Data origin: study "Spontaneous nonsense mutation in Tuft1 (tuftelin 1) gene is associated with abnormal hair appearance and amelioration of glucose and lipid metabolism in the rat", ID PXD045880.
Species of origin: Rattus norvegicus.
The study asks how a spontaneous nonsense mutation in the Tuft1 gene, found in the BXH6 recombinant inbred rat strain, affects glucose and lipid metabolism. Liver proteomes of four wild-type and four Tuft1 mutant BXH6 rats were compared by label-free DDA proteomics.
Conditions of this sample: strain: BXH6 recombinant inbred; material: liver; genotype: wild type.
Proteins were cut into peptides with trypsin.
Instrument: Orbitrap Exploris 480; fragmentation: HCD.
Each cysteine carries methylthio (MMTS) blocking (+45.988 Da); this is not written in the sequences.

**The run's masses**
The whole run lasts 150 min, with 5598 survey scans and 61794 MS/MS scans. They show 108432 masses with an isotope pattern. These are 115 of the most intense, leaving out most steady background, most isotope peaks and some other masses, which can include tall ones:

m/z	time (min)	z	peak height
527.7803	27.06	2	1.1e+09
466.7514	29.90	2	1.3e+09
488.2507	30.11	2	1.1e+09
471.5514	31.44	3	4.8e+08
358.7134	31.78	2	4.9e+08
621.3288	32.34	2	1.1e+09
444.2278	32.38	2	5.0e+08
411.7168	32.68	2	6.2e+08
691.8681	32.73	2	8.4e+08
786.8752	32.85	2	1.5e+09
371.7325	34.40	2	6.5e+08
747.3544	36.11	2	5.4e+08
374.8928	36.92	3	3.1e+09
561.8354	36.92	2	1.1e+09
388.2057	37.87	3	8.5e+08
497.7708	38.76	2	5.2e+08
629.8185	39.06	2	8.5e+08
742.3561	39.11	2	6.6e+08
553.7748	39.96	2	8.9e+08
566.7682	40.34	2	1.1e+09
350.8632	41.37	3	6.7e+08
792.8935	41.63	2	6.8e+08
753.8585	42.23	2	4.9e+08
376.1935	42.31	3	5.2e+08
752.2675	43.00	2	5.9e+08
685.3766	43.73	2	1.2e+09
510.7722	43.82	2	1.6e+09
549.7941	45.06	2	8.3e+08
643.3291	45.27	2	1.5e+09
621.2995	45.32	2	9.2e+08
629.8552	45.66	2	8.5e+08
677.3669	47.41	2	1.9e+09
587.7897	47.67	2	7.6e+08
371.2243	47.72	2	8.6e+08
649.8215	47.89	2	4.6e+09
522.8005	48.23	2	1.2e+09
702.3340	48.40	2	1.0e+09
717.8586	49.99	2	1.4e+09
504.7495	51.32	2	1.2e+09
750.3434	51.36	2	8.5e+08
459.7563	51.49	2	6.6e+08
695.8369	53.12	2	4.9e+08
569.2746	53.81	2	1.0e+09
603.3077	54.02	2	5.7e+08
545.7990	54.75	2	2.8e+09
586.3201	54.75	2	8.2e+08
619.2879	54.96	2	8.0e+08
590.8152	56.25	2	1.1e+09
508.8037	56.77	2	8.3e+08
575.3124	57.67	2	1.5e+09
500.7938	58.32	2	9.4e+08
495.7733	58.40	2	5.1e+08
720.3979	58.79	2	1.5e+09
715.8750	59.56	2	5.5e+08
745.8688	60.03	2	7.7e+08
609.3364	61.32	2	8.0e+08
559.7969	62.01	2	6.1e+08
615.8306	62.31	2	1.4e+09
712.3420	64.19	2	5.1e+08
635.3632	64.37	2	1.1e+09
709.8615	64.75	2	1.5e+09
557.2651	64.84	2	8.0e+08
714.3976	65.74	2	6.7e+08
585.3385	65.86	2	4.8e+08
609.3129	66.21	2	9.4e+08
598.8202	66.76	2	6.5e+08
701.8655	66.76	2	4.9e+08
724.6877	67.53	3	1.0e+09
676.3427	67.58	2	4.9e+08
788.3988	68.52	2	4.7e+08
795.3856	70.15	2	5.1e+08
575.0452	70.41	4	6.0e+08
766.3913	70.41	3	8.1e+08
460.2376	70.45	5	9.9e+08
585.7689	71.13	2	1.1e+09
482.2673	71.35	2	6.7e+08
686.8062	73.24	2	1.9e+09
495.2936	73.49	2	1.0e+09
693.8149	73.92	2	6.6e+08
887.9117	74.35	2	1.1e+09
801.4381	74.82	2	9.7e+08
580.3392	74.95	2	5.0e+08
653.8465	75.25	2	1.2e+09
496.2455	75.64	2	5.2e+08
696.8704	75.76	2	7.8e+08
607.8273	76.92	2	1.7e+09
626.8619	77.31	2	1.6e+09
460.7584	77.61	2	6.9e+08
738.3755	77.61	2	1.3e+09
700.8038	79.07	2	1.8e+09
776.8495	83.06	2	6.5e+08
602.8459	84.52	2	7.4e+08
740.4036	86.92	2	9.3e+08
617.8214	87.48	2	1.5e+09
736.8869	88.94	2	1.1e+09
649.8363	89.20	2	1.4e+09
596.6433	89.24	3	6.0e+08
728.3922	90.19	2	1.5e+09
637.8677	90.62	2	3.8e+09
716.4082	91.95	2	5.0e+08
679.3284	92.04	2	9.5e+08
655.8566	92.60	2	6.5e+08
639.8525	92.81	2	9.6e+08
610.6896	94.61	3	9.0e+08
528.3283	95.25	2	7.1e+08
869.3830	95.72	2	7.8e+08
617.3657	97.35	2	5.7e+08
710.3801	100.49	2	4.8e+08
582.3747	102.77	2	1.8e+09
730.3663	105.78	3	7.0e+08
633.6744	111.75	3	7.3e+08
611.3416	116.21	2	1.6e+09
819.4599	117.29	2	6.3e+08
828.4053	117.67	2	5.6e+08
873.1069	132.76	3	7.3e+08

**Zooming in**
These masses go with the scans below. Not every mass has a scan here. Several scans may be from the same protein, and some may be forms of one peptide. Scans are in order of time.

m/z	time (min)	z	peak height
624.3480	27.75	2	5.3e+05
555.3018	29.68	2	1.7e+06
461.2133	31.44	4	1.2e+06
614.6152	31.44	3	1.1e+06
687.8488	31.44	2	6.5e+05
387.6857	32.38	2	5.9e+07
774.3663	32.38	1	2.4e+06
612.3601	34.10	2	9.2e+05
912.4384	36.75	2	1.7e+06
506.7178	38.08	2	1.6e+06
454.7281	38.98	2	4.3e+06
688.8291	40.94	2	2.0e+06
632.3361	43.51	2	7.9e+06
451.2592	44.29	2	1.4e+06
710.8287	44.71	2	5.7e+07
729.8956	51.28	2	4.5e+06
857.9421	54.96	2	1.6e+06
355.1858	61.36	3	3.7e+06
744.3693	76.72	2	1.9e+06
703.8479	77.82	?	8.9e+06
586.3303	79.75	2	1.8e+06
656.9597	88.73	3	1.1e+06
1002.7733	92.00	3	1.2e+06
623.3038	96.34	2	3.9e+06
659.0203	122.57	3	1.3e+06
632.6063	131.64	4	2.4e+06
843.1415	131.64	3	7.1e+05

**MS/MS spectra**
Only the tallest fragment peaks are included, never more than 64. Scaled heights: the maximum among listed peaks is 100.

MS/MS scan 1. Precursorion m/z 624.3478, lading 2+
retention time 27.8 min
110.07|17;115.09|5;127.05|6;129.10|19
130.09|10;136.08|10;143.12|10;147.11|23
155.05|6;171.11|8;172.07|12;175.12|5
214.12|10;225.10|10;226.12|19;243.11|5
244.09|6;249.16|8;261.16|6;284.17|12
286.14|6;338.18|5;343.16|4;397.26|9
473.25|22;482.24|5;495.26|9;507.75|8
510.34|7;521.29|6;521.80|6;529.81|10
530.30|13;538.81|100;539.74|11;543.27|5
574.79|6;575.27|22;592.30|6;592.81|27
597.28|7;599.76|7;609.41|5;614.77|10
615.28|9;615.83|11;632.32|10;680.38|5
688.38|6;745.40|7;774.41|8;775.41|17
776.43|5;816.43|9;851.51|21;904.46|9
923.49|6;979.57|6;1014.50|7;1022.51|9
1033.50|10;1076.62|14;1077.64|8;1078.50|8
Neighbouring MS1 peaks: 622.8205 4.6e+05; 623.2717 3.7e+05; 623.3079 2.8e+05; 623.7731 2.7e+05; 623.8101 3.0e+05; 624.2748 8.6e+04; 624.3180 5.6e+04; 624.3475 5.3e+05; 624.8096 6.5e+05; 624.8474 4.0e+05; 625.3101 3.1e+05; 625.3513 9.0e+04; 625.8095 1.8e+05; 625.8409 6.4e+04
Peptide matches: {"GNPQNQVLLHK": "99%"}
Source protein: Inositol 1,4,5-trisphosphate-gated calcium channel ITPR2 (Itpr2, P29995)
Peak identities: [(538.81, "y9(2+)"), (147.11, "y1"), (851.51, "y7"), (129.10, "y1-H2O"), (110.07, "Imm-H"), (1076.62, "y9"), (530.30, "y9-NH3(2+)"), (172.07, "b2"), (284.17, "y2"), (130.09, "y1-NH3"), (397.26, "y3"), (510.34, "y4"), (979.57, "y8"), (155.05, "b2-NH3"), (680.38, "int. PQNQVL"), (609.41, "y5")]
Probably co-isolated: VADM[Oxidation]ALHYANK, charge 2, m/z 624.81; its peaks: b2 171.11, y2 261.16, b3 286.14, y4 495.26, y5 632.32, y6 745.40, y7 816.43, y9 1078.50

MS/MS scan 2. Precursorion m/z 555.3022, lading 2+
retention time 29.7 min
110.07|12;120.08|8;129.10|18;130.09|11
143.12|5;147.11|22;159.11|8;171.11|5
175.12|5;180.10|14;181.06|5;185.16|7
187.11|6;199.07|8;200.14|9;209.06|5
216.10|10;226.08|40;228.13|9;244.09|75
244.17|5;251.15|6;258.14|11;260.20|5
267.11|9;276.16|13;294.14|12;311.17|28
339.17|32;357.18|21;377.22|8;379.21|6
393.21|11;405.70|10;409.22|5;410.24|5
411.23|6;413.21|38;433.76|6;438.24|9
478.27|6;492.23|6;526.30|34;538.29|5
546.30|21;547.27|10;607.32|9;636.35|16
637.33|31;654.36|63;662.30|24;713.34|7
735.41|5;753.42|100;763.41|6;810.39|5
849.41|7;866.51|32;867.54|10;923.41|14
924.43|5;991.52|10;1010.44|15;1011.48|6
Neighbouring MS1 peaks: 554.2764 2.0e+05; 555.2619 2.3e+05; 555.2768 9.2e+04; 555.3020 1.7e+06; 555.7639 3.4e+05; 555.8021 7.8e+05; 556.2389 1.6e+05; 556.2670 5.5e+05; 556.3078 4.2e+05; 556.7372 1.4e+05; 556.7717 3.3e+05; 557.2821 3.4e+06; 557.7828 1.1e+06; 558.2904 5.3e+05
Peptide matches: {"ENIVQLHEK": "99%"}
Source protein: RCG28487 (Gbp7, A6HW64)
Peak identities: [(753.42, "y6"), (244.09, "b2"), (654.36, "y5"), (226.08, "b2-H2O"), (413.21, "y3"), (526.30, "y4"), (339.17, "b3-H2O"), (866.51, "y7"), (637.33, "y5-NH3"), (147.11, "y1"), (546.30, "parent-H2O(2+)"), (357.18, "b3"), (129.10, "y1-H2O"), (636.35, "y5-H2O"), (276.16, "y2"), (110.07, "Imm-H"), (130.09, "y1-NH3"), (258.14, "y2-H2O"), (216.10, "a2"), (438.24, "b4-H2O"), (267.11, "int. HE"), (228.13, "int. NI"), (200.14, "int. NI-CO"), (377.22, "y6(2+)"), (478.27, "int. VQLH"), (251.15, "int. LH"), (379.21, "int. QLH"), (433.76, "y7(2+)"), (735.41, "y6-H2O")]

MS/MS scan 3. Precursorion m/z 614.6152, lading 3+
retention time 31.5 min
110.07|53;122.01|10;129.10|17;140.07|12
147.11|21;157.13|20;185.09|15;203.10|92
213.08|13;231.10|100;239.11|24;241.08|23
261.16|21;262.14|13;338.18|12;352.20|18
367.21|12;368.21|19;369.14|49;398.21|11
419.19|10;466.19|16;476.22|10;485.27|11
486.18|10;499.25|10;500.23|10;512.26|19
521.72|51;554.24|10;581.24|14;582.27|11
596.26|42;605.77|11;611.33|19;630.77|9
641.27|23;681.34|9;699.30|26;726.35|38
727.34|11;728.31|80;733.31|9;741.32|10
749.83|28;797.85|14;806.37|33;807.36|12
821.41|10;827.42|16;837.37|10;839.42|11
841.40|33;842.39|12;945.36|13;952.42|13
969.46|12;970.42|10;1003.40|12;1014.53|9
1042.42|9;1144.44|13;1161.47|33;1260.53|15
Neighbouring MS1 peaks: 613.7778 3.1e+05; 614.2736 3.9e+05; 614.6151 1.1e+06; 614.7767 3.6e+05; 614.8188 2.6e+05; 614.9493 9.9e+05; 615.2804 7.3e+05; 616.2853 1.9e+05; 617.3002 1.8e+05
Peptide matches: {"TEITHVGTCQDVNHNK": "99%"}
Source protein: Desmoplakin (Dsp, F1LMV6)
Peak identities: [(231.10, "b2"), (203.10, "a2"), (110.07, "Imm-H"), (726.35, "y6"), (1161.47, "y10"), (806.37, "y14(2+)"), (749.83, "y13(2+)"), (699.30, "y12(2+)"), (239.11, "int. TH"), (147.11, "y1"), (261.16, "y2"), (512.26, "y4"), (611.33, "y5"), (352.20, "int. ITH"), (129.10, "y1-H2O"), (1260.53, "y11"), (797.85, "y14-NH3(2+)"), (581.24, "y10(2+)"), (1144.44, "y10-NH3"), (213.08, "b2-H2O"), (1003.40, "y8"), (338.18, "int. THV"), (398.21, "y3"), (839.42, "b8"), (741.32, "y13-NH3(2+)"), (821.41, "b8-H2O"), (419.19, "y7-NH3(2+)"), (970.42, "b9-H2O"), (837.37, "y7-NH3"), (681.34, "b6"), (630.77, "y11(2+)")]

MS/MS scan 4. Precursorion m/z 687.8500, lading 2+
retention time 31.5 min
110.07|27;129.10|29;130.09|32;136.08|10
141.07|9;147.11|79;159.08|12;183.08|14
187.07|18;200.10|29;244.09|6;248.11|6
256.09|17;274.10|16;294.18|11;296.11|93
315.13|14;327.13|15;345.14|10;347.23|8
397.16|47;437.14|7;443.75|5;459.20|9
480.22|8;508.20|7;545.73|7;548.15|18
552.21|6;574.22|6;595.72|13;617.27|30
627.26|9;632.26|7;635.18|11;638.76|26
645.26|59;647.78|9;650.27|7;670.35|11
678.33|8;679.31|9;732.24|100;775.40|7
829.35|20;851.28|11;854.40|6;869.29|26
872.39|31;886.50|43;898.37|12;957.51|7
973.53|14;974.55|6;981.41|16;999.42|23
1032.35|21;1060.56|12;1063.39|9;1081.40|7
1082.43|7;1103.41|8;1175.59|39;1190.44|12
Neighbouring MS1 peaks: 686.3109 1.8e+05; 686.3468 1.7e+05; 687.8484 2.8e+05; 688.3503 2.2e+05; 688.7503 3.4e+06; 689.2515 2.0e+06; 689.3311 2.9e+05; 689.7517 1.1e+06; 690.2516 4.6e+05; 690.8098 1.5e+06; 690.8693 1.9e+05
Peptide matches: {"AQDSSPQQSVSLK": "99%"}
Source protein: Deoxynucleotidyltransferase, terminal, interacting protein 2 (Dnttip2, D3ZHM7)
Peak identities: [(147.11, "y1"), (886.50, "y8"), (1175.59, "y11"), (130.09, "y1-NH3"), (129.10, "y1-H2O"), (200.10, "b2"), (183.08, "b2-NH3"), (973.53, "y9"), (315.13, "b3"), (1060.56, "y10"), (347.23, "y3"), (443.75, "y8(2+)")]

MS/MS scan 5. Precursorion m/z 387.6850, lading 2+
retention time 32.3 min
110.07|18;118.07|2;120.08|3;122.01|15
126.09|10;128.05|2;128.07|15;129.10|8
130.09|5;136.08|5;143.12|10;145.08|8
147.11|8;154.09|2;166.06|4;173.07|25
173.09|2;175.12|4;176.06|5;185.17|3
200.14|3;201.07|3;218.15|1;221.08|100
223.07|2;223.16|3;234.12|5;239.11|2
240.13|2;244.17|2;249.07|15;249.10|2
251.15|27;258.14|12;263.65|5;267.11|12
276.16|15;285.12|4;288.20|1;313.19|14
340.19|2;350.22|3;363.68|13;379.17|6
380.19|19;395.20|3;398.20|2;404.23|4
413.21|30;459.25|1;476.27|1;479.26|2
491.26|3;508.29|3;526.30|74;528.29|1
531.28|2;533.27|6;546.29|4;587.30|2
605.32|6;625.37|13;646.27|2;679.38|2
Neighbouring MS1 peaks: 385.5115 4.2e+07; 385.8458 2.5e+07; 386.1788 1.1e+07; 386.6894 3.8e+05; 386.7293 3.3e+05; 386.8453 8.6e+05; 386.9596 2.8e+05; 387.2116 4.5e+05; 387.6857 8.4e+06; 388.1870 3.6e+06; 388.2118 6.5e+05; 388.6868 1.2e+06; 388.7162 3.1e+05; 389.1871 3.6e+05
Peptide matches: {"CVPQGPK": "85%"}
Source protein: Procollagen, type IV, alpha 1, isoform CRA_b (Col4a1, A6IWQ4)
Peak identities: [(221.08, "a2"), (526.30, "y5"), (380.19, "int. PQGP"), (122.01, "a1"), (249.07, "b2"), (313.19, "y6(2+)"), (625.37, "y6"), (129.10, "y1-H2O"), (147.11, "y1"), (379.17, "parent-NH3(2+)"), (130.09, "y1-NH3"), (263.65, "y5(2+)"), (244.17, "y2")]

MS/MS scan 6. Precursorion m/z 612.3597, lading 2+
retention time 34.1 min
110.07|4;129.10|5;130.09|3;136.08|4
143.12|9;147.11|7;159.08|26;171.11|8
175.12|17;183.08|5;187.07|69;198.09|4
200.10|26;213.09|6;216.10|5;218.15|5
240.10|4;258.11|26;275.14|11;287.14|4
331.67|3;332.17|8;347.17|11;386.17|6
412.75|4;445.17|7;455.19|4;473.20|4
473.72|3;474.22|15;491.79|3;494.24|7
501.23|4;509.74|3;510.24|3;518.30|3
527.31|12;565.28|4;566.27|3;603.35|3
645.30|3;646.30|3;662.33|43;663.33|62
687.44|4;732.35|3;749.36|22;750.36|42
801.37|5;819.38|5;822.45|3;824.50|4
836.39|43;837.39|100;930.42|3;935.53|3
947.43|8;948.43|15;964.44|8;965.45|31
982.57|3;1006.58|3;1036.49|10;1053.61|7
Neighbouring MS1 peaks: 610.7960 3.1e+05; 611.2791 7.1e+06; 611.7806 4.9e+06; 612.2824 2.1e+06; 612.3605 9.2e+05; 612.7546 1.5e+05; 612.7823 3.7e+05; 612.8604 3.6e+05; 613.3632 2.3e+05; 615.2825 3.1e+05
Peptide matches: {"AVAGTHTLALAAK": "90%"}
Source protein: Translation initiation factor eIF2B subunit beta (Eif2b2, Q62818)
Peak identities: [(527.31, "y11(2+)"), (143.12, "a2"), (171.11, "b2"), (147.11, "y1"), (1053.61, "y11"), (129.10, "y1-H2O"), (218.15, "y2"), (687.44, "y7"), (824.50, "y8"), (412.75, "y8(2+)"), (110.07, "Imm-H"), (982.57, "y10"), (603.35, "parent-H2O(2+)"), (518.30, "y11-H2O(2+)"), (822.45, "b9"), (491.79, "y10(2+)"), (1006.58, "b11"), (130.09, "y1-NH3"), (935.53, "b10")]
Probably co-isolated: DAAQSSPAFGDR, charge 2, m/z 611.28; its peaks: y1 175.12, b2 187.07, b3 258.11, y3 347.17, b4 386.17, b5 473.20, y4 494.24, y5 565.28, y6 662.33, y7 749.36, y8 836.39

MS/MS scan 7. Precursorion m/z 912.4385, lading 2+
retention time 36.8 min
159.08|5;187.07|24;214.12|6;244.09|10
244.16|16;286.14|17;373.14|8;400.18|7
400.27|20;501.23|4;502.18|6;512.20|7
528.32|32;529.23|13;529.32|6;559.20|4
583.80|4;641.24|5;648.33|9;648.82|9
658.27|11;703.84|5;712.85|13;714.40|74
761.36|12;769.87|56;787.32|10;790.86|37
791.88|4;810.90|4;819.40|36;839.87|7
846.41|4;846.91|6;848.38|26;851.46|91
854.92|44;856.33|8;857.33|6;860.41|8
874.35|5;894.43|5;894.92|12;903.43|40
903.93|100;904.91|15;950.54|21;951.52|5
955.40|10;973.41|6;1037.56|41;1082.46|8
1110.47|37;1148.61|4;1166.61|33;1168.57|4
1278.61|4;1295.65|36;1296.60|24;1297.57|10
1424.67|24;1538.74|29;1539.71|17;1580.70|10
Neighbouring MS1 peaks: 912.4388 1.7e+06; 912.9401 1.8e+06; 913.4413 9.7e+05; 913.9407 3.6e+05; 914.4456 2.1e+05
Peptide matches: {"DAVNEEESVHWQRPK": "99%"}
Source protein: Alpha-1-macroglobulin (A1m, Q63041)
Peak identities: [(903.93, "parent-NH3(2+)"), (851.46, "y6"), (714.40, "y5"), (769.87, "y12(2+)"), (854.92, "y14(2+)"), (1037.56, "y8"), (903.43, "parent-H2O(2+)"), (790.86, "b13(2+)"), (1110.47, "b10"), (819.40, "y13(2+)"), (1295.65, "y10"), (1166.61, "y9"), (528.32, "y4"), (1538.74, "y12"), (1424.67, "y11"), (187.07, "b2"), (950.54, "y7"), (400.27, "y3"), (286.14, "b3"), (244.16, "y2"), (529.23, "b5"), (712.85, "y11(2+)"), (761.36, "y12-NH3(2+)"), (658.27, "b6"), (1580.70, "b13"), (244.09, "int. NE"), (787.32, "b7"), (955.40, "b9-H2O"), (648.33, "y10(2+)"), (856.33, "b8-H2O"), (373.14, "int. NEE"), (512.20, "b5-NH3"), (400.18, "b4"), (214.12, "int. VN"), (973.41, "b9"), (846.91, "y14-NH3(2+) 13C"), (857.33, "b8-NH3"), (502.18, "int. NEEE"), (874.35, "b8"), (159.08, "a2"), (641.24, "b6-NH3"), (703.84, "y11-H2O(2+)"), (583.80, "y9(2+)"), (810.90, "y13-NH3(2+)"), (846.41, "y14-NH3(2+)"), (1278.61, "y10-NH3"), (1148.61, "y9-H2O"), (501.23, "a5")]

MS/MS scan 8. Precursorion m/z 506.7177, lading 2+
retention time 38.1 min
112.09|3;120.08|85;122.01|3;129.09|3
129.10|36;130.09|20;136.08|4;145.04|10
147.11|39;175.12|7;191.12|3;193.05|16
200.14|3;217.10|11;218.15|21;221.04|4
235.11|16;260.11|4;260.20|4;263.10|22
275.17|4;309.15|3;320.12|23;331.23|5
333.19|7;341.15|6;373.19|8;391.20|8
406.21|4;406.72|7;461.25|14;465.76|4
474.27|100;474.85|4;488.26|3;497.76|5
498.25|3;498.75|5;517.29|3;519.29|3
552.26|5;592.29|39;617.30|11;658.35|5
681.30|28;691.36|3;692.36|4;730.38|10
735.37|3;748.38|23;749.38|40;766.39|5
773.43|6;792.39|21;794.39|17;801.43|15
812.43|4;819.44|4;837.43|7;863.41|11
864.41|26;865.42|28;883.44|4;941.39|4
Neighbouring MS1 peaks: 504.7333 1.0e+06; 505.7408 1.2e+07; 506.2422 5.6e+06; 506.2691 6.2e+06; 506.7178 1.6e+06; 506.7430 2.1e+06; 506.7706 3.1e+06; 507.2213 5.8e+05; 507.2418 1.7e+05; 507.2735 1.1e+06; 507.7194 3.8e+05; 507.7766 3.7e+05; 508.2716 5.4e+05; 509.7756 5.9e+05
Peptide matches: {"ACGSEIMQK": "90%"}
Source protein: Desmoplakin (Dsp, F1LMV6)
Peak identities: [(147.11, "y1"), (129.10, "y1-H2O"), (792.39, "y7"), (130.09, "y1-NH3"), (193.05, "a2"), (221.04, "b2"), (941.39, "y8"), (406.21, "y3"), (275.17, "y2"), (735.37, "y6"), (519.29, "y4")]

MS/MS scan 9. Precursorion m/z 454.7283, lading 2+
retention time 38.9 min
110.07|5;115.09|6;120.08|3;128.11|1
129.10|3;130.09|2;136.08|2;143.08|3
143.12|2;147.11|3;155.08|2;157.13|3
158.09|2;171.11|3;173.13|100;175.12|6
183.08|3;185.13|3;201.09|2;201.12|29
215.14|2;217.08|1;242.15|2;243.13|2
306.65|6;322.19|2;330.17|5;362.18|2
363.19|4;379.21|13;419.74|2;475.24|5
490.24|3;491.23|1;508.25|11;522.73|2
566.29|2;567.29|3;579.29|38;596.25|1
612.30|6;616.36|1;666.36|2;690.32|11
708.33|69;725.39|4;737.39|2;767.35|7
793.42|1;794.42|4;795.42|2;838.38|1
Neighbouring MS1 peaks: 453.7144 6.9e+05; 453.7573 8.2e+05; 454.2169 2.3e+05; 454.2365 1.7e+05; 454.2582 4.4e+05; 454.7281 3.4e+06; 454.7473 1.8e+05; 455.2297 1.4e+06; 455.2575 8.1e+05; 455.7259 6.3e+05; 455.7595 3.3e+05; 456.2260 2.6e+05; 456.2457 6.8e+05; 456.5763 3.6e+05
Peptide matches: {"SLEAEGFR": "99%"}
Source protein: Cysteine desulfurase (Nfs1, Q99P39)
Peak identities: [(173.13, "a2"), (708.33, "y6"), (579.29, "y5"), (201.12, "b2"), (379.21, "y3"), (508.25, "y4"), (690.32, "y6-H2O"), (175.12, "y1"), (330.17, "b3"), (120.08, "Imm-F"), (490.24, "y4-H2O"), (183.08, "int. EA-H2O"), (158.09, "y1-NH3"), (243.13, "int. LE"), (201.09, "int. EA"), (362.18, "y3-NH3"), (215.14, "int. LE-CO"), (322.19, "y2")]

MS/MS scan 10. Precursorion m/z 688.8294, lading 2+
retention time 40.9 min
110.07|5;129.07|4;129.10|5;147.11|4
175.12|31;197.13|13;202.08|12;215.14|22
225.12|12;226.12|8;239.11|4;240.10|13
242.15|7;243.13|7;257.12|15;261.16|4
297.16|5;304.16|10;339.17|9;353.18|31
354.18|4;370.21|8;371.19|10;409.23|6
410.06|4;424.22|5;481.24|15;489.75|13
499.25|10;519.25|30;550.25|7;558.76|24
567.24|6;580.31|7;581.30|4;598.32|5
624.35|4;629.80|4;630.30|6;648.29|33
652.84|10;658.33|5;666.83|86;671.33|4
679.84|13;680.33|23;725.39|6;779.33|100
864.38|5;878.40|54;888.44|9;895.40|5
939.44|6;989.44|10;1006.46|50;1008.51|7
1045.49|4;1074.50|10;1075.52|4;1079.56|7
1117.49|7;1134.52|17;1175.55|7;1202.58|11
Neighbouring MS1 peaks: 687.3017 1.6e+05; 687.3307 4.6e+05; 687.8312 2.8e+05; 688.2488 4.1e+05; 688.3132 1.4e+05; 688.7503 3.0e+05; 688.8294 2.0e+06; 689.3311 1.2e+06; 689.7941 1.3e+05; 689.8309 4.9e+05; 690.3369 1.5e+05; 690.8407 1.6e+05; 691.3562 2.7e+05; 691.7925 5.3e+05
Peptide matches: {"ELQQVMESQER": "99%"}
Source protein: RCG28487 (Gbp7, A6HW64)
Peak identities: [(779.33, "y6"), (878.40, "y7"), (1006.46, "y8"), (648.29, "y5"), (353.18, "b3-H2O"), (175.12, "y1"), (519.25, "y4"), (558.76, "y9-H2O(2+)"), (215.14, "a2"), (1134.52, "y9"), (257.12, "int. QQ"), (481.24, "b4-H2O"), (225.12, "b2-H2O"), (989.44, "y8-NH3"), (499.25, "b4"), (371.19, "b3"), (304.16, "y2"), (370.21, "int. LQQ"), (580.31, "b5-H2O"), (243.13, "b2"), (1117.49, "y9-NH3"), (242.15, "int. LQ"), (598.32, "b5")]

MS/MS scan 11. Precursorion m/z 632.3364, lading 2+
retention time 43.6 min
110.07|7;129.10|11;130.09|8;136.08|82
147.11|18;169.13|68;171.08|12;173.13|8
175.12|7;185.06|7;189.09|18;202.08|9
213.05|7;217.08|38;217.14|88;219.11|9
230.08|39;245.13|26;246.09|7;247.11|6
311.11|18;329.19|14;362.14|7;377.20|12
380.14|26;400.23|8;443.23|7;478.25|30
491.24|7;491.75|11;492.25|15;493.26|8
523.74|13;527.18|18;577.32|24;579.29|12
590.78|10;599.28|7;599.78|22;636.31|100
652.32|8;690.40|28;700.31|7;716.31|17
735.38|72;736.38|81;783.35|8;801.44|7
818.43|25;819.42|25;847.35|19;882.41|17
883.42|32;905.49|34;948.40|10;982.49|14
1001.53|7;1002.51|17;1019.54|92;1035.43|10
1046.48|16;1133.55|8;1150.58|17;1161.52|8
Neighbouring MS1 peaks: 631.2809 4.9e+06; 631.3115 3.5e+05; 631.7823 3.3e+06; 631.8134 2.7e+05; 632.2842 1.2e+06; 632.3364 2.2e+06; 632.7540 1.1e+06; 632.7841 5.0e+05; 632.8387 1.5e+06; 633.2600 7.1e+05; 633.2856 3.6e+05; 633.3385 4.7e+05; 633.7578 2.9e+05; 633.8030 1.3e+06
Peptide matches: {"LMNSQLVTTEK": "99%"}
Source protein: Beta-galactoside alpha-2,6-sialyltransferase 1 (St6gal1, P13721)
Peak identities: [(1019.54, "y9"), (217.14, "a2"), (905.49, "y8"), (478.25, "y4"), (690.40, "y6"), (245.13, "b2"), (577.32, "y5"), (147.11, "y1"), (1150.58, "y10"), (1002.51, "y9-NH3"), (377.20, "y3"), (129.10, "y1-H2O"), (130.09, "y1-NH3"), (1133.55, "y10-NH3"), (1001.53, "y9-H2O"), (443.23, "int. NSQL"), (801.44, "y7-NH3")]
Probably co-isolated: TDYM[Oxidation]VGSYGPR, charge 2, m/z 631.28; its peaks: y1 175.12, b2 217.08, y3 329.19, b3 380.14, b4 527.18, y5 579.29, y6 636.31, y7 735.38, y8 882.41

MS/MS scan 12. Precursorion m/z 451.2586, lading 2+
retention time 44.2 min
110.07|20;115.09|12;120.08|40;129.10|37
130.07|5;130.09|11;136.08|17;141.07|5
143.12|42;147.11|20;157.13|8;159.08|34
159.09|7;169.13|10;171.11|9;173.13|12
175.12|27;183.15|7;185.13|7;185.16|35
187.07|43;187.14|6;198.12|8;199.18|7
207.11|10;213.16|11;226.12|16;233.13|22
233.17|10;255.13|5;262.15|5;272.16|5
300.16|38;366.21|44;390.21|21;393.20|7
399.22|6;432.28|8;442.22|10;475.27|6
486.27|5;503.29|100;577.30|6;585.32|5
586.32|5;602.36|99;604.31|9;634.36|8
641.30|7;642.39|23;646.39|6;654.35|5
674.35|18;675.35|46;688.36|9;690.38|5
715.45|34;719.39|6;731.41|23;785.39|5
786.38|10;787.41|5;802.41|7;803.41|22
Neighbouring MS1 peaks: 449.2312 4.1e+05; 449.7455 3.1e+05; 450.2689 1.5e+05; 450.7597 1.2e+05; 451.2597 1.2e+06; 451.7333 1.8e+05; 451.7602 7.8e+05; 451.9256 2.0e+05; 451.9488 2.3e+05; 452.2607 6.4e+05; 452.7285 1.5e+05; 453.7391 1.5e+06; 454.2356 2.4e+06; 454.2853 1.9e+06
Peptide matches: {"DALVLQSR": "99%"}
Source protein: Probable cytosolic iron-sulfur protein assembly protein CIAO1 (Ciao1, Q5M7T1)
Peak identities: [(503.29, "y4"), (602.36, "y5"), (187.07, "b2"), (300.16, "b3"), (159.08, "a2"), (715.45, "y6"), (175.12, "y1"), (390.21, "y3"), (399.22, "b4"), (262.15, "y2")]

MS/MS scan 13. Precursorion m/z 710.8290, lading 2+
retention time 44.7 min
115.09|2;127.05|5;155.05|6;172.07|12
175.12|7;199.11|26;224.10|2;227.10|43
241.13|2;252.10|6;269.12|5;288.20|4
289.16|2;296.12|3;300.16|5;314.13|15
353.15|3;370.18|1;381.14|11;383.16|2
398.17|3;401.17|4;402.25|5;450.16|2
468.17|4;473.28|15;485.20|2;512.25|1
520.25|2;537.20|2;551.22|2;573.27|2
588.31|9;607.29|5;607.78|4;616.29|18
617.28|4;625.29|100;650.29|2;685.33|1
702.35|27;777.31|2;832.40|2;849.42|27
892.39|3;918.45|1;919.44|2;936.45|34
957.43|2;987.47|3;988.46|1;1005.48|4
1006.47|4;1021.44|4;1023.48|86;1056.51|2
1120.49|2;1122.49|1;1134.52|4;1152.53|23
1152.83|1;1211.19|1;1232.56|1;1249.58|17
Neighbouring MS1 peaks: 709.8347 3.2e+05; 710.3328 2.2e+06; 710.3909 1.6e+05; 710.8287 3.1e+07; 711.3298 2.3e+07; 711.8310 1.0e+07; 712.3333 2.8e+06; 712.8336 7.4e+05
Peptide matches: {"GNPESSFNDANLR": "99%"}
Source protein: Cytochrome P450 2D3 (Cyp2d3, P12938)
Peak identities: [(625.29, "y11(2+)"), (1023.48, "y9"), (227.10, "int. PE"), (936.45, "y8"), (702.35, "y6"), (849.42, "y7"), (199.11, "int. PE-CO"), (1152.53, "y10"), (616.29, "y11-H2O(2+)"), (1249.58, "y11"), (473.28, "y4"), (314.13, "int. PES"), (172.07, "b2"), (381.14, "b4-NH3"), (588.31, "y5"), (175.12, "y1"), (155.05, "b2-NH3"), (252.10, "b3-NH3"), (402.25, "y3"), (269.12, "b3"), (1005.48, "y9-H2O"), (468.17, "b5-NH3"), (1134.52, "y10-H2O"), (288.20, "y2"), (401.17, "int. PESS"), (296.12, "int. PES-H2O"), (398.17, "b4"), (241.13, "a3"), (485.20, "b5"), (832.40, "y7-NH3"), (1232.56, "y11-NH3"), (685.33, "y6-NH3"), (512.25, "y9(2+)")]
Probably co-isolated: ADIVENQVM[Oxidation]DNR, charge 2, m/z 710.33; its peaks: y2 289.16, b3 300.16, y4 551.22, y5 650.29, y7 892.39

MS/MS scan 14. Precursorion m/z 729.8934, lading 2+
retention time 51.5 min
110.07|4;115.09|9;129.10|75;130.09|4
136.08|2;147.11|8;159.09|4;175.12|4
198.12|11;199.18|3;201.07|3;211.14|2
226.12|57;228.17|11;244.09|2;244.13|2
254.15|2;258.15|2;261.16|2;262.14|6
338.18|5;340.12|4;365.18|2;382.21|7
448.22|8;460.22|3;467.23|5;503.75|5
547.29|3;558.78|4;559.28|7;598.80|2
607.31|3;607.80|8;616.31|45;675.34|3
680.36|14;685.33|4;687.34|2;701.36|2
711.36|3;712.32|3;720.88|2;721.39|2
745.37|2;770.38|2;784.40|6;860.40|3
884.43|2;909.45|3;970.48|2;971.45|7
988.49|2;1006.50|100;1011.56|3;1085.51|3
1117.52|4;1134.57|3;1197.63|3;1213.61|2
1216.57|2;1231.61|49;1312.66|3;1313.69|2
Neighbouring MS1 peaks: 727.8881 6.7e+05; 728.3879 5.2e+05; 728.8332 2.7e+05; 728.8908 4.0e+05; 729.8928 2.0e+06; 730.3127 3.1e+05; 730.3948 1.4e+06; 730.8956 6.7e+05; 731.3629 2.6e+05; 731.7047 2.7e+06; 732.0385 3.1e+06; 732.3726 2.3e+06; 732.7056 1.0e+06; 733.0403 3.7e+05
Peptide matches: {"VKPQPSFQVWDK": "99%"}
Source protein: Beta-galactoside alpha-2,6-sialyltransferase 1 (St6gal1, P13721)
Peak identities: [(1006.50, "y8"), (129.10, "y1-H2O"), (226.12, "int. PQ"), (1231.61, "y10"), (616.31, "y10(2+)"), (680.36, "y11(2+)"), (198.12, "int. PQ-CO"), (228.17, "b2"), (147.11, "y1"), (448.22, "y3"), (607.80, "y10-NH3(2+)"), (559.28, "int. PSFQV"), (262.14, "y2"), (503.75, "y8(2+)"), (558.78, "y9-H2O(2+)"), (159.09, "Imm-W"), (130.09, "y1-NH3"), (1117.52, "y9-NH3"), (685.33, "int. PQPSFQ"), (1312.66, "b11"), (547.29, "y4"), (675.34, "y5"), (1011.56, "b9"), (1134.57, "y9"), (1197.63, "b10"), (909.45, "y7"), (460.22, "int. QPSF"), (988.49, "y8-H2O"), (244.13, "y2-H2O"), (211.14, "b2-NH3"), (1213.61, "y10-H2O"), (720.88, "parent-H2O(2+)")]

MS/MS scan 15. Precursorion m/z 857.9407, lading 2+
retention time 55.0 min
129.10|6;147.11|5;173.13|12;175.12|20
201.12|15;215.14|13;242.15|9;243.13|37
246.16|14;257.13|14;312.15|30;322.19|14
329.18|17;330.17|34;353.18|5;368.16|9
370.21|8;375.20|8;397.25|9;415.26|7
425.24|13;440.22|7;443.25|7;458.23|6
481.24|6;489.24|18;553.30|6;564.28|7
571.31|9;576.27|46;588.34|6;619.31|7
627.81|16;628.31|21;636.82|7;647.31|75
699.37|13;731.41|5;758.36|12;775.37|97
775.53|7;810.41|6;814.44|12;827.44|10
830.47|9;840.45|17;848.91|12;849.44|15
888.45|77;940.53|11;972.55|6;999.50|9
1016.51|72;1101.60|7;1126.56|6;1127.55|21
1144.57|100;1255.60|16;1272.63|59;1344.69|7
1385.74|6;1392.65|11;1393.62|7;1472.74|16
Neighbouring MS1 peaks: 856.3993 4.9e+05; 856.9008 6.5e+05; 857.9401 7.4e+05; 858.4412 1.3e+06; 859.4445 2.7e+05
Peptide matches: {"LESLQQQLQASNEAR": "99%"}
Source protein: Nuclear mitotic apparatus protein 1 (Numa1, F1LW91)
Peak identities: [(1144.57, "y10"), (775.37, "y7"), (888.45, "y8"), (647.31, "y6"), (1016.51, "y9"), (1272.63, "y11"), (576.27, "y5"), (243.13, "b2"), (330.17, "b3"), (312.15, "b3-H2O"), (628.31, "y11-NH3(2+)"), (1127.55, "y10-NH3"), (175.12, "y1"), (489.24, "y4"), (329.18, "int. SLQ"), (627.81, "y11-H2O(2+)"), (1472.74, "y13"), (1255.60, "y11-NH3"), (201.12, "int. SL"), (849.44, "parent-NH3(2+)"), (246.16, "y2"), (257.13, "int. QQ"), (215.14, "a2"), (699.37, "b6"), (425.24, "b4-H2O"), (173.13, "int. SL-CO"), (940.53, "b8"), (827.44, "b7"), (571.31, "b5"), (999.50, "y9-NH3"), (242.15, "int. LQ"), (375.20, "y3"), (370.21, "int. LQQ"), (443.25, "b4"), (415.26, "a4"), (636.82, "y11(2+)"), (564.28, "y10-NH3(2+)"), (458.23, "int. ESLQ"), (1385.74, "y12"), (553.30, "b5-H2O"), (810.41, "b7-NH3"), (1126.56, "y10-H2O")]

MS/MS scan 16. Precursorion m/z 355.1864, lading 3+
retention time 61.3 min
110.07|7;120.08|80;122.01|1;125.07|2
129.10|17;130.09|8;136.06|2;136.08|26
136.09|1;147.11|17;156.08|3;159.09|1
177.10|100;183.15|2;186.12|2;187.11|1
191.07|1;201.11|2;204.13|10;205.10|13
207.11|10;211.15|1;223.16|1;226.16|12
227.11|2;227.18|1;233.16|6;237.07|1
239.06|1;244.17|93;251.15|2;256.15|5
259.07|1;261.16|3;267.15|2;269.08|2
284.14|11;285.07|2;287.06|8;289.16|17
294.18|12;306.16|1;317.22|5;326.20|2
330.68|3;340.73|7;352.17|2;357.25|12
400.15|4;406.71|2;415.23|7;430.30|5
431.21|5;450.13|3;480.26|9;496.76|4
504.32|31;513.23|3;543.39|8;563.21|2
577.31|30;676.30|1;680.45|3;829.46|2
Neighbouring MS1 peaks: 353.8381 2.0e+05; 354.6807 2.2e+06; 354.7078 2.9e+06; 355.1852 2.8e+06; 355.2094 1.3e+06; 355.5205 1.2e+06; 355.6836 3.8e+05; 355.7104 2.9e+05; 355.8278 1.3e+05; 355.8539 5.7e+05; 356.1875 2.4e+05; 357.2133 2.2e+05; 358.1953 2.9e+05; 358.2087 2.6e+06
Peptide matches: {"AYCHILLGK": "99%"}
Source protein: Protein SGT1 homolog (Sugt1, B0BN85)
Peak identities: [(136.08, "Imm-Y"), (147.11, "y1"), (129.10, "y1-H2O"), (207.11, "a2"), (204.13, "y2"), (130.09, "y1-NH3"), (543.39, "y5"), (110.07, "Imm-H"), (340.73, "y6(2+)"), (415.23, "y7(2+)"), (430.30, "y4"), (317.22, "y3"), (496.76, "y8(2+)"), (680.45, "y6"), (406.71, "y7-NH3(2+)"), (186.12, "y2-H2O"), (187.11, "y2-NH3")]

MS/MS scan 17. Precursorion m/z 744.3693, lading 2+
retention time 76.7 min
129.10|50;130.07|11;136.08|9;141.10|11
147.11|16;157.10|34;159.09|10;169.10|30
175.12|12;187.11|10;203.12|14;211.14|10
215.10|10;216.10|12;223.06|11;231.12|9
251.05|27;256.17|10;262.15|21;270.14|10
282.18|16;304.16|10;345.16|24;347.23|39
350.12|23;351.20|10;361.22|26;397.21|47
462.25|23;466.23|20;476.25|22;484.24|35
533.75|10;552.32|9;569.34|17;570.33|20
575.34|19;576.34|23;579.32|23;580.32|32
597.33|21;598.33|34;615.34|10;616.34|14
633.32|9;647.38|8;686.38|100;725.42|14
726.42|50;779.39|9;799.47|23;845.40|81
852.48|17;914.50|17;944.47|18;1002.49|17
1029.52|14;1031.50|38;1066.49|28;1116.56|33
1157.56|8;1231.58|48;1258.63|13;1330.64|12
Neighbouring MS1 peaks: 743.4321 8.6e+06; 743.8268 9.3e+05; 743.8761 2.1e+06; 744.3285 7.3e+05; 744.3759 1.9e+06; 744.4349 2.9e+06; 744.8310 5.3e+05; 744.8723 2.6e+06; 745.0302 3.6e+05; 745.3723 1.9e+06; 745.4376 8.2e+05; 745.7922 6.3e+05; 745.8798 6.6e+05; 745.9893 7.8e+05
Peptide matches: {"VSGSGCVYLQTSLK": "90%"}
Source protein: Alpha-1-macroglobulin (A1m, Q63041)
Peak identities: [(129.10, "y1-H2O"), (347.23, "y3"), (169.10, "b2-H2O"), (576.34, "y5"), (852.48, "y7"), (147.11, "y1"), (187.11, "b2"), (136.08, "Imm-Y"), (1157.56, "y10")]
Probably co-isolated: MVNLSVPDTIDER, charge 2, m/z 744.87; its peaks: y1 175.12, b2 231.12, y2 304.16, b3 345.16, y5 633.32, y7 845.40, y8 944.47, y9 1031.50, y11 1258.63

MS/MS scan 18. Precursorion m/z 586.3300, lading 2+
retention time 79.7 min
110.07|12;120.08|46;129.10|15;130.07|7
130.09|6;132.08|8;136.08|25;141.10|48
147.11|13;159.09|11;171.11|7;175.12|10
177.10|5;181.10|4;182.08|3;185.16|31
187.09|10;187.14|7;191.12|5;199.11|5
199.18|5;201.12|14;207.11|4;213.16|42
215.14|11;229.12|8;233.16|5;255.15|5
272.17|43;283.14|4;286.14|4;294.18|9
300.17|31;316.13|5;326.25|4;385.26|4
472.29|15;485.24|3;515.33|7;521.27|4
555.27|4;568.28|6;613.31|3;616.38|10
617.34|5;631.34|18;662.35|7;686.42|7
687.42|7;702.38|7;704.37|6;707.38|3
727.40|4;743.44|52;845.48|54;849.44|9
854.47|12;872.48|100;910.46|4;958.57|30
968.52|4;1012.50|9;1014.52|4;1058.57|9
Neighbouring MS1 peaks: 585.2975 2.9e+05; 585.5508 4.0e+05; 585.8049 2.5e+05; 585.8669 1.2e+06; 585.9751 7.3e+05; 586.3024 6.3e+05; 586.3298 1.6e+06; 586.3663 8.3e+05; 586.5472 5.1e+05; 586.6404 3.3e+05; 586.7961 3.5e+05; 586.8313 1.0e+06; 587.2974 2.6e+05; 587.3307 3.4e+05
Peptide matches: {"LWEGTISIPR": "99%"}
Source protein: Trim14 protein (Trim14, B2RYH2)
Peak identities: [(872.48, "y8"), (743.44, "y7"), (272.17, "y2"), (300.17, "b2"), (472.29, "y4"), (854.47, "y8-H2O"), (159.09, "Imm-W"), (175.12, "y1"), (1058.57, "y9"), (686.42, "y6"), (255.15, "y2-NH3"), (521.27, "y9-NH3(2+)"), (385.26, "y3")]
Probably co-isolated: VLITGATGLLGR, charge 2, m/z 585.87; its peaks: b2 213.16, b3 326.25, y5 515.33, y6 616.38, y7 687.42, y9 845.48, y10 958.57

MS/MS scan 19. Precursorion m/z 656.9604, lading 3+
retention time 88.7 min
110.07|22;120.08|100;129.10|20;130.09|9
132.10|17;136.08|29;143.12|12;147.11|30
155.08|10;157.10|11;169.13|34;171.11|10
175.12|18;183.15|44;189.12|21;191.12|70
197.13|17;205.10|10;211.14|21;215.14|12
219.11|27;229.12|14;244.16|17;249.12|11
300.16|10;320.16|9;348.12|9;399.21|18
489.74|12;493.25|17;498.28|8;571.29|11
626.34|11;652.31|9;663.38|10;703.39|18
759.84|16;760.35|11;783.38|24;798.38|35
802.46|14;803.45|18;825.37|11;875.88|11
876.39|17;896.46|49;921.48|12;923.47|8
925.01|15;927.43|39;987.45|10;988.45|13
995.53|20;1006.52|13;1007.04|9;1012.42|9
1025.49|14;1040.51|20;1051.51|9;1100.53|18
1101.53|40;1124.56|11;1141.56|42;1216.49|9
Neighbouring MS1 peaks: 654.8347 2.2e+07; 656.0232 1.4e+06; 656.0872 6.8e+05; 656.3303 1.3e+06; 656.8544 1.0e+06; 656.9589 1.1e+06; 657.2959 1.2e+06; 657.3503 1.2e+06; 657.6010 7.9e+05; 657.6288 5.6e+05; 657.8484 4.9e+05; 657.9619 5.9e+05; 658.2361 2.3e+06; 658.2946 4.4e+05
Peptide matches: {"AFTMDCITLEGDQVSHR": "99%"}
Source protein: Structural maintenance of chromosomes protein 3 (Smc3, P97690)
Peak identities: [(120.08, "Imm-F"), (191.12, "a2"), (1141.56, "y10"), (927.43, "y8"), (798.38, "y7"), (219.11, "b2"), (110.07, "Imm-H"), (1040.51, "y9"), (175.12, "y1"), (399.21, "y3"), (876.39, "y15(2+) 13C"), (759.84, "y13(2+)"), (875.88, "y15(2+)"), (626.34, "y5"), (571.29, "y10(2+)"), (300.16, "int. LEG"), (320.16, "b3"), (348.12, "int. TMD"), (498.28, "y4")]

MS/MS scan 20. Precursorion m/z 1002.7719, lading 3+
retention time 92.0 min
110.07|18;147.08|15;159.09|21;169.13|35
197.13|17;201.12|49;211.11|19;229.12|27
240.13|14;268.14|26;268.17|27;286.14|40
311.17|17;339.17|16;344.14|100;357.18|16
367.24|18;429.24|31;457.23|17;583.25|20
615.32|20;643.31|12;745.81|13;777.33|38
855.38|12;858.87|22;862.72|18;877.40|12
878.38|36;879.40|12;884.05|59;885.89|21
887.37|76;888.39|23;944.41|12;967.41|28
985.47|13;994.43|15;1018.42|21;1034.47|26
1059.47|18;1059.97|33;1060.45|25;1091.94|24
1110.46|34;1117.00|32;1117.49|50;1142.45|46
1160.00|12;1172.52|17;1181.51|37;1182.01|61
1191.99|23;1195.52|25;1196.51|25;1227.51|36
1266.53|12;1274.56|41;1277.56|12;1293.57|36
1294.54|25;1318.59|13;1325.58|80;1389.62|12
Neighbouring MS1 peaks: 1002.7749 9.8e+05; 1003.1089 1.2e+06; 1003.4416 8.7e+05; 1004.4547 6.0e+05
Peptide matches: {"EVGAPVAVTM[Oxidation]CIGPEGDM[Oxidation]HGVTPGECAVR": "99%"}
Source protein: S-methylmethionine--homocysteine S-methyltransferase BHMT2 (Bhmt2, Q68FT5)
Peak identities: [(1325.58, "y25(2+)"), (887.37, "y17(2+)"), (201.12, "a2"), (1142.45, "y21(2+)"), (286.14, "b3"), (777.33, "y7"), (878.38, "y8"), (1227.51, "y23(2+)"), (1293.57, "y25-CH4SO(2+)"), (1110.46, "y21-CH4SO(2+)"), (229.12, "b2"), (268.17, "int. APV"), (1034.47, "y10"), (1091.94, "y20(2+)"), (1191.99, "y22(2+)"), (858.87, "y16(2+)"), (1018.42, "y19(2+)"), (615.32, "int. PVAVTM[Oxidation]"), (211.11, "b2-H2O"), (110.07, "Imm-H"), (367.24, "int. PVAV"), (357.18, "b4"), (339.17, "b4-H2O"), (1318.59, "y12"), (745.81, "y14(2+)"), (1389.62, "y27(2+)"), (855.38, "y17-CH4SO(2+)"), (1160.00, "y22-CH4SO(2+)")]

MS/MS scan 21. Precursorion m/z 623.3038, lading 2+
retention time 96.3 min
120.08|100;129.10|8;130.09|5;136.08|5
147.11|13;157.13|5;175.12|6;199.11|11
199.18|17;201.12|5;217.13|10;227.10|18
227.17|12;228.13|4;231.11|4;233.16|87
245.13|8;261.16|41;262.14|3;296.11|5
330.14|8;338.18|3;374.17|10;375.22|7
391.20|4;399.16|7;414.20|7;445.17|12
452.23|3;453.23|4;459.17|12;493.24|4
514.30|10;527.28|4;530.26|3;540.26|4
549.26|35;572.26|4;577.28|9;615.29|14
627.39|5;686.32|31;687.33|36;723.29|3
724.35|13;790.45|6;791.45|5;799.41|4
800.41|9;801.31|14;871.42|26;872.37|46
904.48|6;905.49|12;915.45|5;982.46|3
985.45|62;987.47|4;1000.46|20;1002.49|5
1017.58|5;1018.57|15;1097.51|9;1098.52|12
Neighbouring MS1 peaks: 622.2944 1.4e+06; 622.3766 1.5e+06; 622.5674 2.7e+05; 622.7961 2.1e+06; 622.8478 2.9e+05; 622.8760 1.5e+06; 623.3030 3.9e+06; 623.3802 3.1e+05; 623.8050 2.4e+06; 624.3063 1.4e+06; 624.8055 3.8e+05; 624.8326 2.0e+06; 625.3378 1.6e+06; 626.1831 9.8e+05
Peptide matches: {"FLLADNLYCK": "99%"}
Source protein: Prefoldin subunit 3 (Vbp1, A6KU95)
Peak identities: [(120.08, "Imm-F"), (233.16, "a2"), (985.45, "y8"), (872.37, "y7"), (261.16, "b2"), (199.18, "int. LL-CO"), (801.31, "y6"), (147.11, "y1"), (1098.52, "y9"), (227.17, "int. LL"), (459.17, "y3"), (129.10, "y1-H2O"), (414.20, "int. LADN"), (296.11, "y2"), (130.09, "y1-NH3"), (136.08, "Imm-Y"), (228.13, "int. NL"), (391.20, "int. NLY"), (572.26, "y4")]
Probably co-isolated: FPEFFSDLDK, charge 2, m/z 622.80; its peaks: b2 245.13, y2 262.14, b3 374.17, y3 375.22, y5 577.28, y6 724.35, y7 871.42, y8 1000.46, y9 1097.51

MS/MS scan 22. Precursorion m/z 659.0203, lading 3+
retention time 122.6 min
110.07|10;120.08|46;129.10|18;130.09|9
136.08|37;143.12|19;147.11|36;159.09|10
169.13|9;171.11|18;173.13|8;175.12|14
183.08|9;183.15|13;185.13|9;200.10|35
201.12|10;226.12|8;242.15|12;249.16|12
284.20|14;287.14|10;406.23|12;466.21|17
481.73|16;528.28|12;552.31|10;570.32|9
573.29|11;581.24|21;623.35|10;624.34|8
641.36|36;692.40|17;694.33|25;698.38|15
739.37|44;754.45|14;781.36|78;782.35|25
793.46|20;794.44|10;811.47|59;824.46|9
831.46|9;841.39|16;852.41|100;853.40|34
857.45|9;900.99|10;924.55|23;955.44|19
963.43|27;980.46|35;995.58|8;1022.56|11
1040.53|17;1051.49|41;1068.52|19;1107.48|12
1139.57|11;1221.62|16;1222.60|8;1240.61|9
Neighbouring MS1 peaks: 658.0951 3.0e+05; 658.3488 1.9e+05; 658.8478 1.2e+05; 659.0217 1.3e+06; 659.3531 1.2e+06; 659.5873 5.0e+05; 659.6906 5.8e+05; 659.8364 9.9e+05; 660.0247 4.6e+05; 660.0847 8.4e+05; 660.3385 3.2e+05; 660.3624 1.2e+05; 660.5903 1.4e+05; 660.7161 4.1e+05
Peptide matches: {"IGIASQALGIAQASLDCAVK": "99%"}
Source protein: Short-chain specific acyl-CoA dehydrogenase, mitochondrial (Acads, P15651)
Peak identities: [(852.41, "y8"), (781.36, "y7"), (811.47, "b9"), (1051.49, "y10"), (641.36, "b7"), (147.11, "y1"), (980.46, "y9"), (200.10, "int. QA"), (963.43, "y9-NH3"), (694.33, "y6"), (924.55, "b10"), (581.24, "y5"), (793.46, "b9-H2O"), (143.12, "a2"), (171.11, "b2"), (129.10, "y1-H2O"), (466.21, "y4"), (481.73, "y9-H2O(2+)"), (1221.62, "y12"), (284.20, "b3"), (754.45, "b8"), (242.15, "int. GIA"), (552.31, "b6-H2O"), (794.44, "b9-NH3"), (201.12, "int. SL"), (623.35, "b7-H2O"), (287.14, "int. ASQ"), (185.13, "int. IA"), (130.09, "y1-NH3"), (570.32, "b6"), (995.58, "b11"), (624.34, "b7-NH3"), (173.13, "int. SL-CO")]

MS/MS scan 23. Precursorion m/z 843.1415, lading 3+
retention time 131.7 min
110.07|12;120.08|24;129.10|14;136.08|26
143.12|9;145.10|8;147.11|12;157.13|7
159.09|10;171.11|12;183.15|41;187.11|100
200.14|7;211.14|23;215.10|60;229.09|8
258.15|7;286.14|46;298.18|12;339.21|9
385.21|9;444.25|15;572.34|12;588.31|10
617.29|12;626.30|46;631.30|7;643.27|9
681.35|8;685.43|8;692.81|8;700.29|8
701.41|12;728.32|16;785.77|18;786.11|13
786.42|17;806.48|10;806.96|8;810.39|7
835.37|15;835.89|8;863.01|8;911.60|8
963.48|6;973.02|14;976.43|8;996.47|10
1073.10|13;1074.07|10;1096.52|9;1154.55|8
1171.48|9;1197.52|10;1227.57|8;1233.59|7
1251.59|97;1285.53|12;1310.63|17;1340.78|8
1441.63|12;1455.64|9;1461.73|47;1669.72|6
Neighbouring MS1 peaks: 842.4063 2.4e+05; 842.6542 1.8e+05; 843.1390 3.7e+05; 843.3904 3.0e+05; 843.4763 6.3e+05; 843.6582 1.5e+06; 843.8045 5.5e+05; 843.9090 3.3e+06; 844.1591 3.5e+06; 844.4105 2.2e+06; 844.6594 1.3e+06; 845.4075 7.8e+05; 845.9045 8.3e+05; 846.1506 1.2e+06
Peptide matches: {"ATPLSLCALTAVDQSVLLLKPEAK": "90%"}
Source protein: Alpha-1-macroglobulin (A1m, Q63041)
Peak identities: [(444.25, "y4"), (129.10, "y1-H2O"), (973.02, "y18(2+)"), (1073.10, "y20(2+)"), (147.11, "y1"), (572.34, "y5"), (806.48, "y15(2+)"), (911.60, "y8"), (145.10, "a2"), (685.43, "y6"), (1340.78, "y12"), (863.01, "y16(2+)"), (200.14, "y2-H2O")]

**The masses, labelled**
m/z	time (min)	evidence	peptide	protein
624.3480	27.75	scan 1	GNPQNQVLLHK	Itpr2
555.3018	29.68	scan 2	ENIVQLHEK	Gbp7
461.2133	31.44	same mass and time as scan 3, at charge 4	TEITHVGTCQDVNHNK	Dsp
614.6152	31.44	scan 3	TEITHVGTCQDVNHNK	Dsp
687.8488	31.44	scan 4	AQDSSPQQSVSLK	Dnttip2
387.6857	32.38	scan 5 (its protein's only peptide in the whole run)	CVPQGPK	Col4a1 (rests on one peptide)
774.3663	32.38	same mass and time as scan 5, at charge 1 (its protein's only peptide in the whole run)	CVPQGPK	Col4a1 (rests on one peptide)
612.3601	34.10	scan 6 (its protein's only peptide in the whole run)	AVAGTHTLALAAK	Eif2b2 (rests on one peptide)
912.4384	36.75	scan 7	DAVNEEESVHWQRPK	A1m
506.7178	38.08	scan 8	ACGSEIMQK	Dsp
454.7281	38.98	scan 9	SLEAEGFR	Nfs1
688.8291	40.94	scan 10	ELQQVMESQER	Gbp7
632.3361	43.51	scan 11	LMNSQLVTTEK	St6gal1
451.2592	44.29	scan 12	DALVLQSR	Ciao1
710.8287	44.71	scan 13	GNPESSFNDANLR	Cyp2d3
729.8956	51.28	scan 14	VKPQPSFQVWDK	St6gal1
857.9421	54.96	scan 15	LESLQQQLQASNEAR	Numa1
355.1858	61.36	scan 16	AYCHILLGK	Sugt1
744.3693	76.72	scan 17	VSGSGCVYLQTSLK	A1m
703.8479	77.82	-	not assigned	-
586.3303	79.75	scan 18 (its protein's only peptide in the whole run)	LWEGTISIPR	Trim14 (rests on one peptide)
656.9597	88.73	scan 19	AFTMDCITLEGDQVSHR	Smc3
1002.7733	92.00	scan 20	EVGAPVAVTM[Oxidation]CIGPEGDM[Oxidation]HGVTPGECAVR	Bhmt2
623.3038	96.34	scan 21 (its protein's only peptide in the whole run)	FLLADNLYCK	Vbp1 (rests on one peptide)
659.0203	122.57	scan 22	IGIASQALGIAQASLDCAVK	Acads
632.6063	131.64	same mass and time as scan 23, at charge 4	ATPLSLCALTAVDQSVLLLKPEAK	A1m
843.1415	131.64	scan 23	ATPLSLCALTAVDQSVLLLKPEAK	A1m

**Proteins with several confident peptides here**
- Scans 2 and 10: 2 peptides of RCG28487 (Gbp7, A6HW64). These scans cover residues 511-521 and 525-533 of its 627 residues.
- Scans 3 and 8: 2 peptides of Desmoplakin (Dsp, F1LMV6). These scans cover residues 645-660 and 1286-1294 of its 2877 residues.
- Scans 7, 17 and 23: 3 peptides of Alpha-1-macroglobulin (A1m, Q63041). These scans cover residues 588-611, 1187-1201 and 1339-1352 of its 1500 residues.
- Scans 11 and 14: 2 peptides of Beta-galactoside alpha-2,6-sialyltransferase 1 (St6gal1, P13721). These scans cover residues 84-95 and 228-238 of its 403 residues.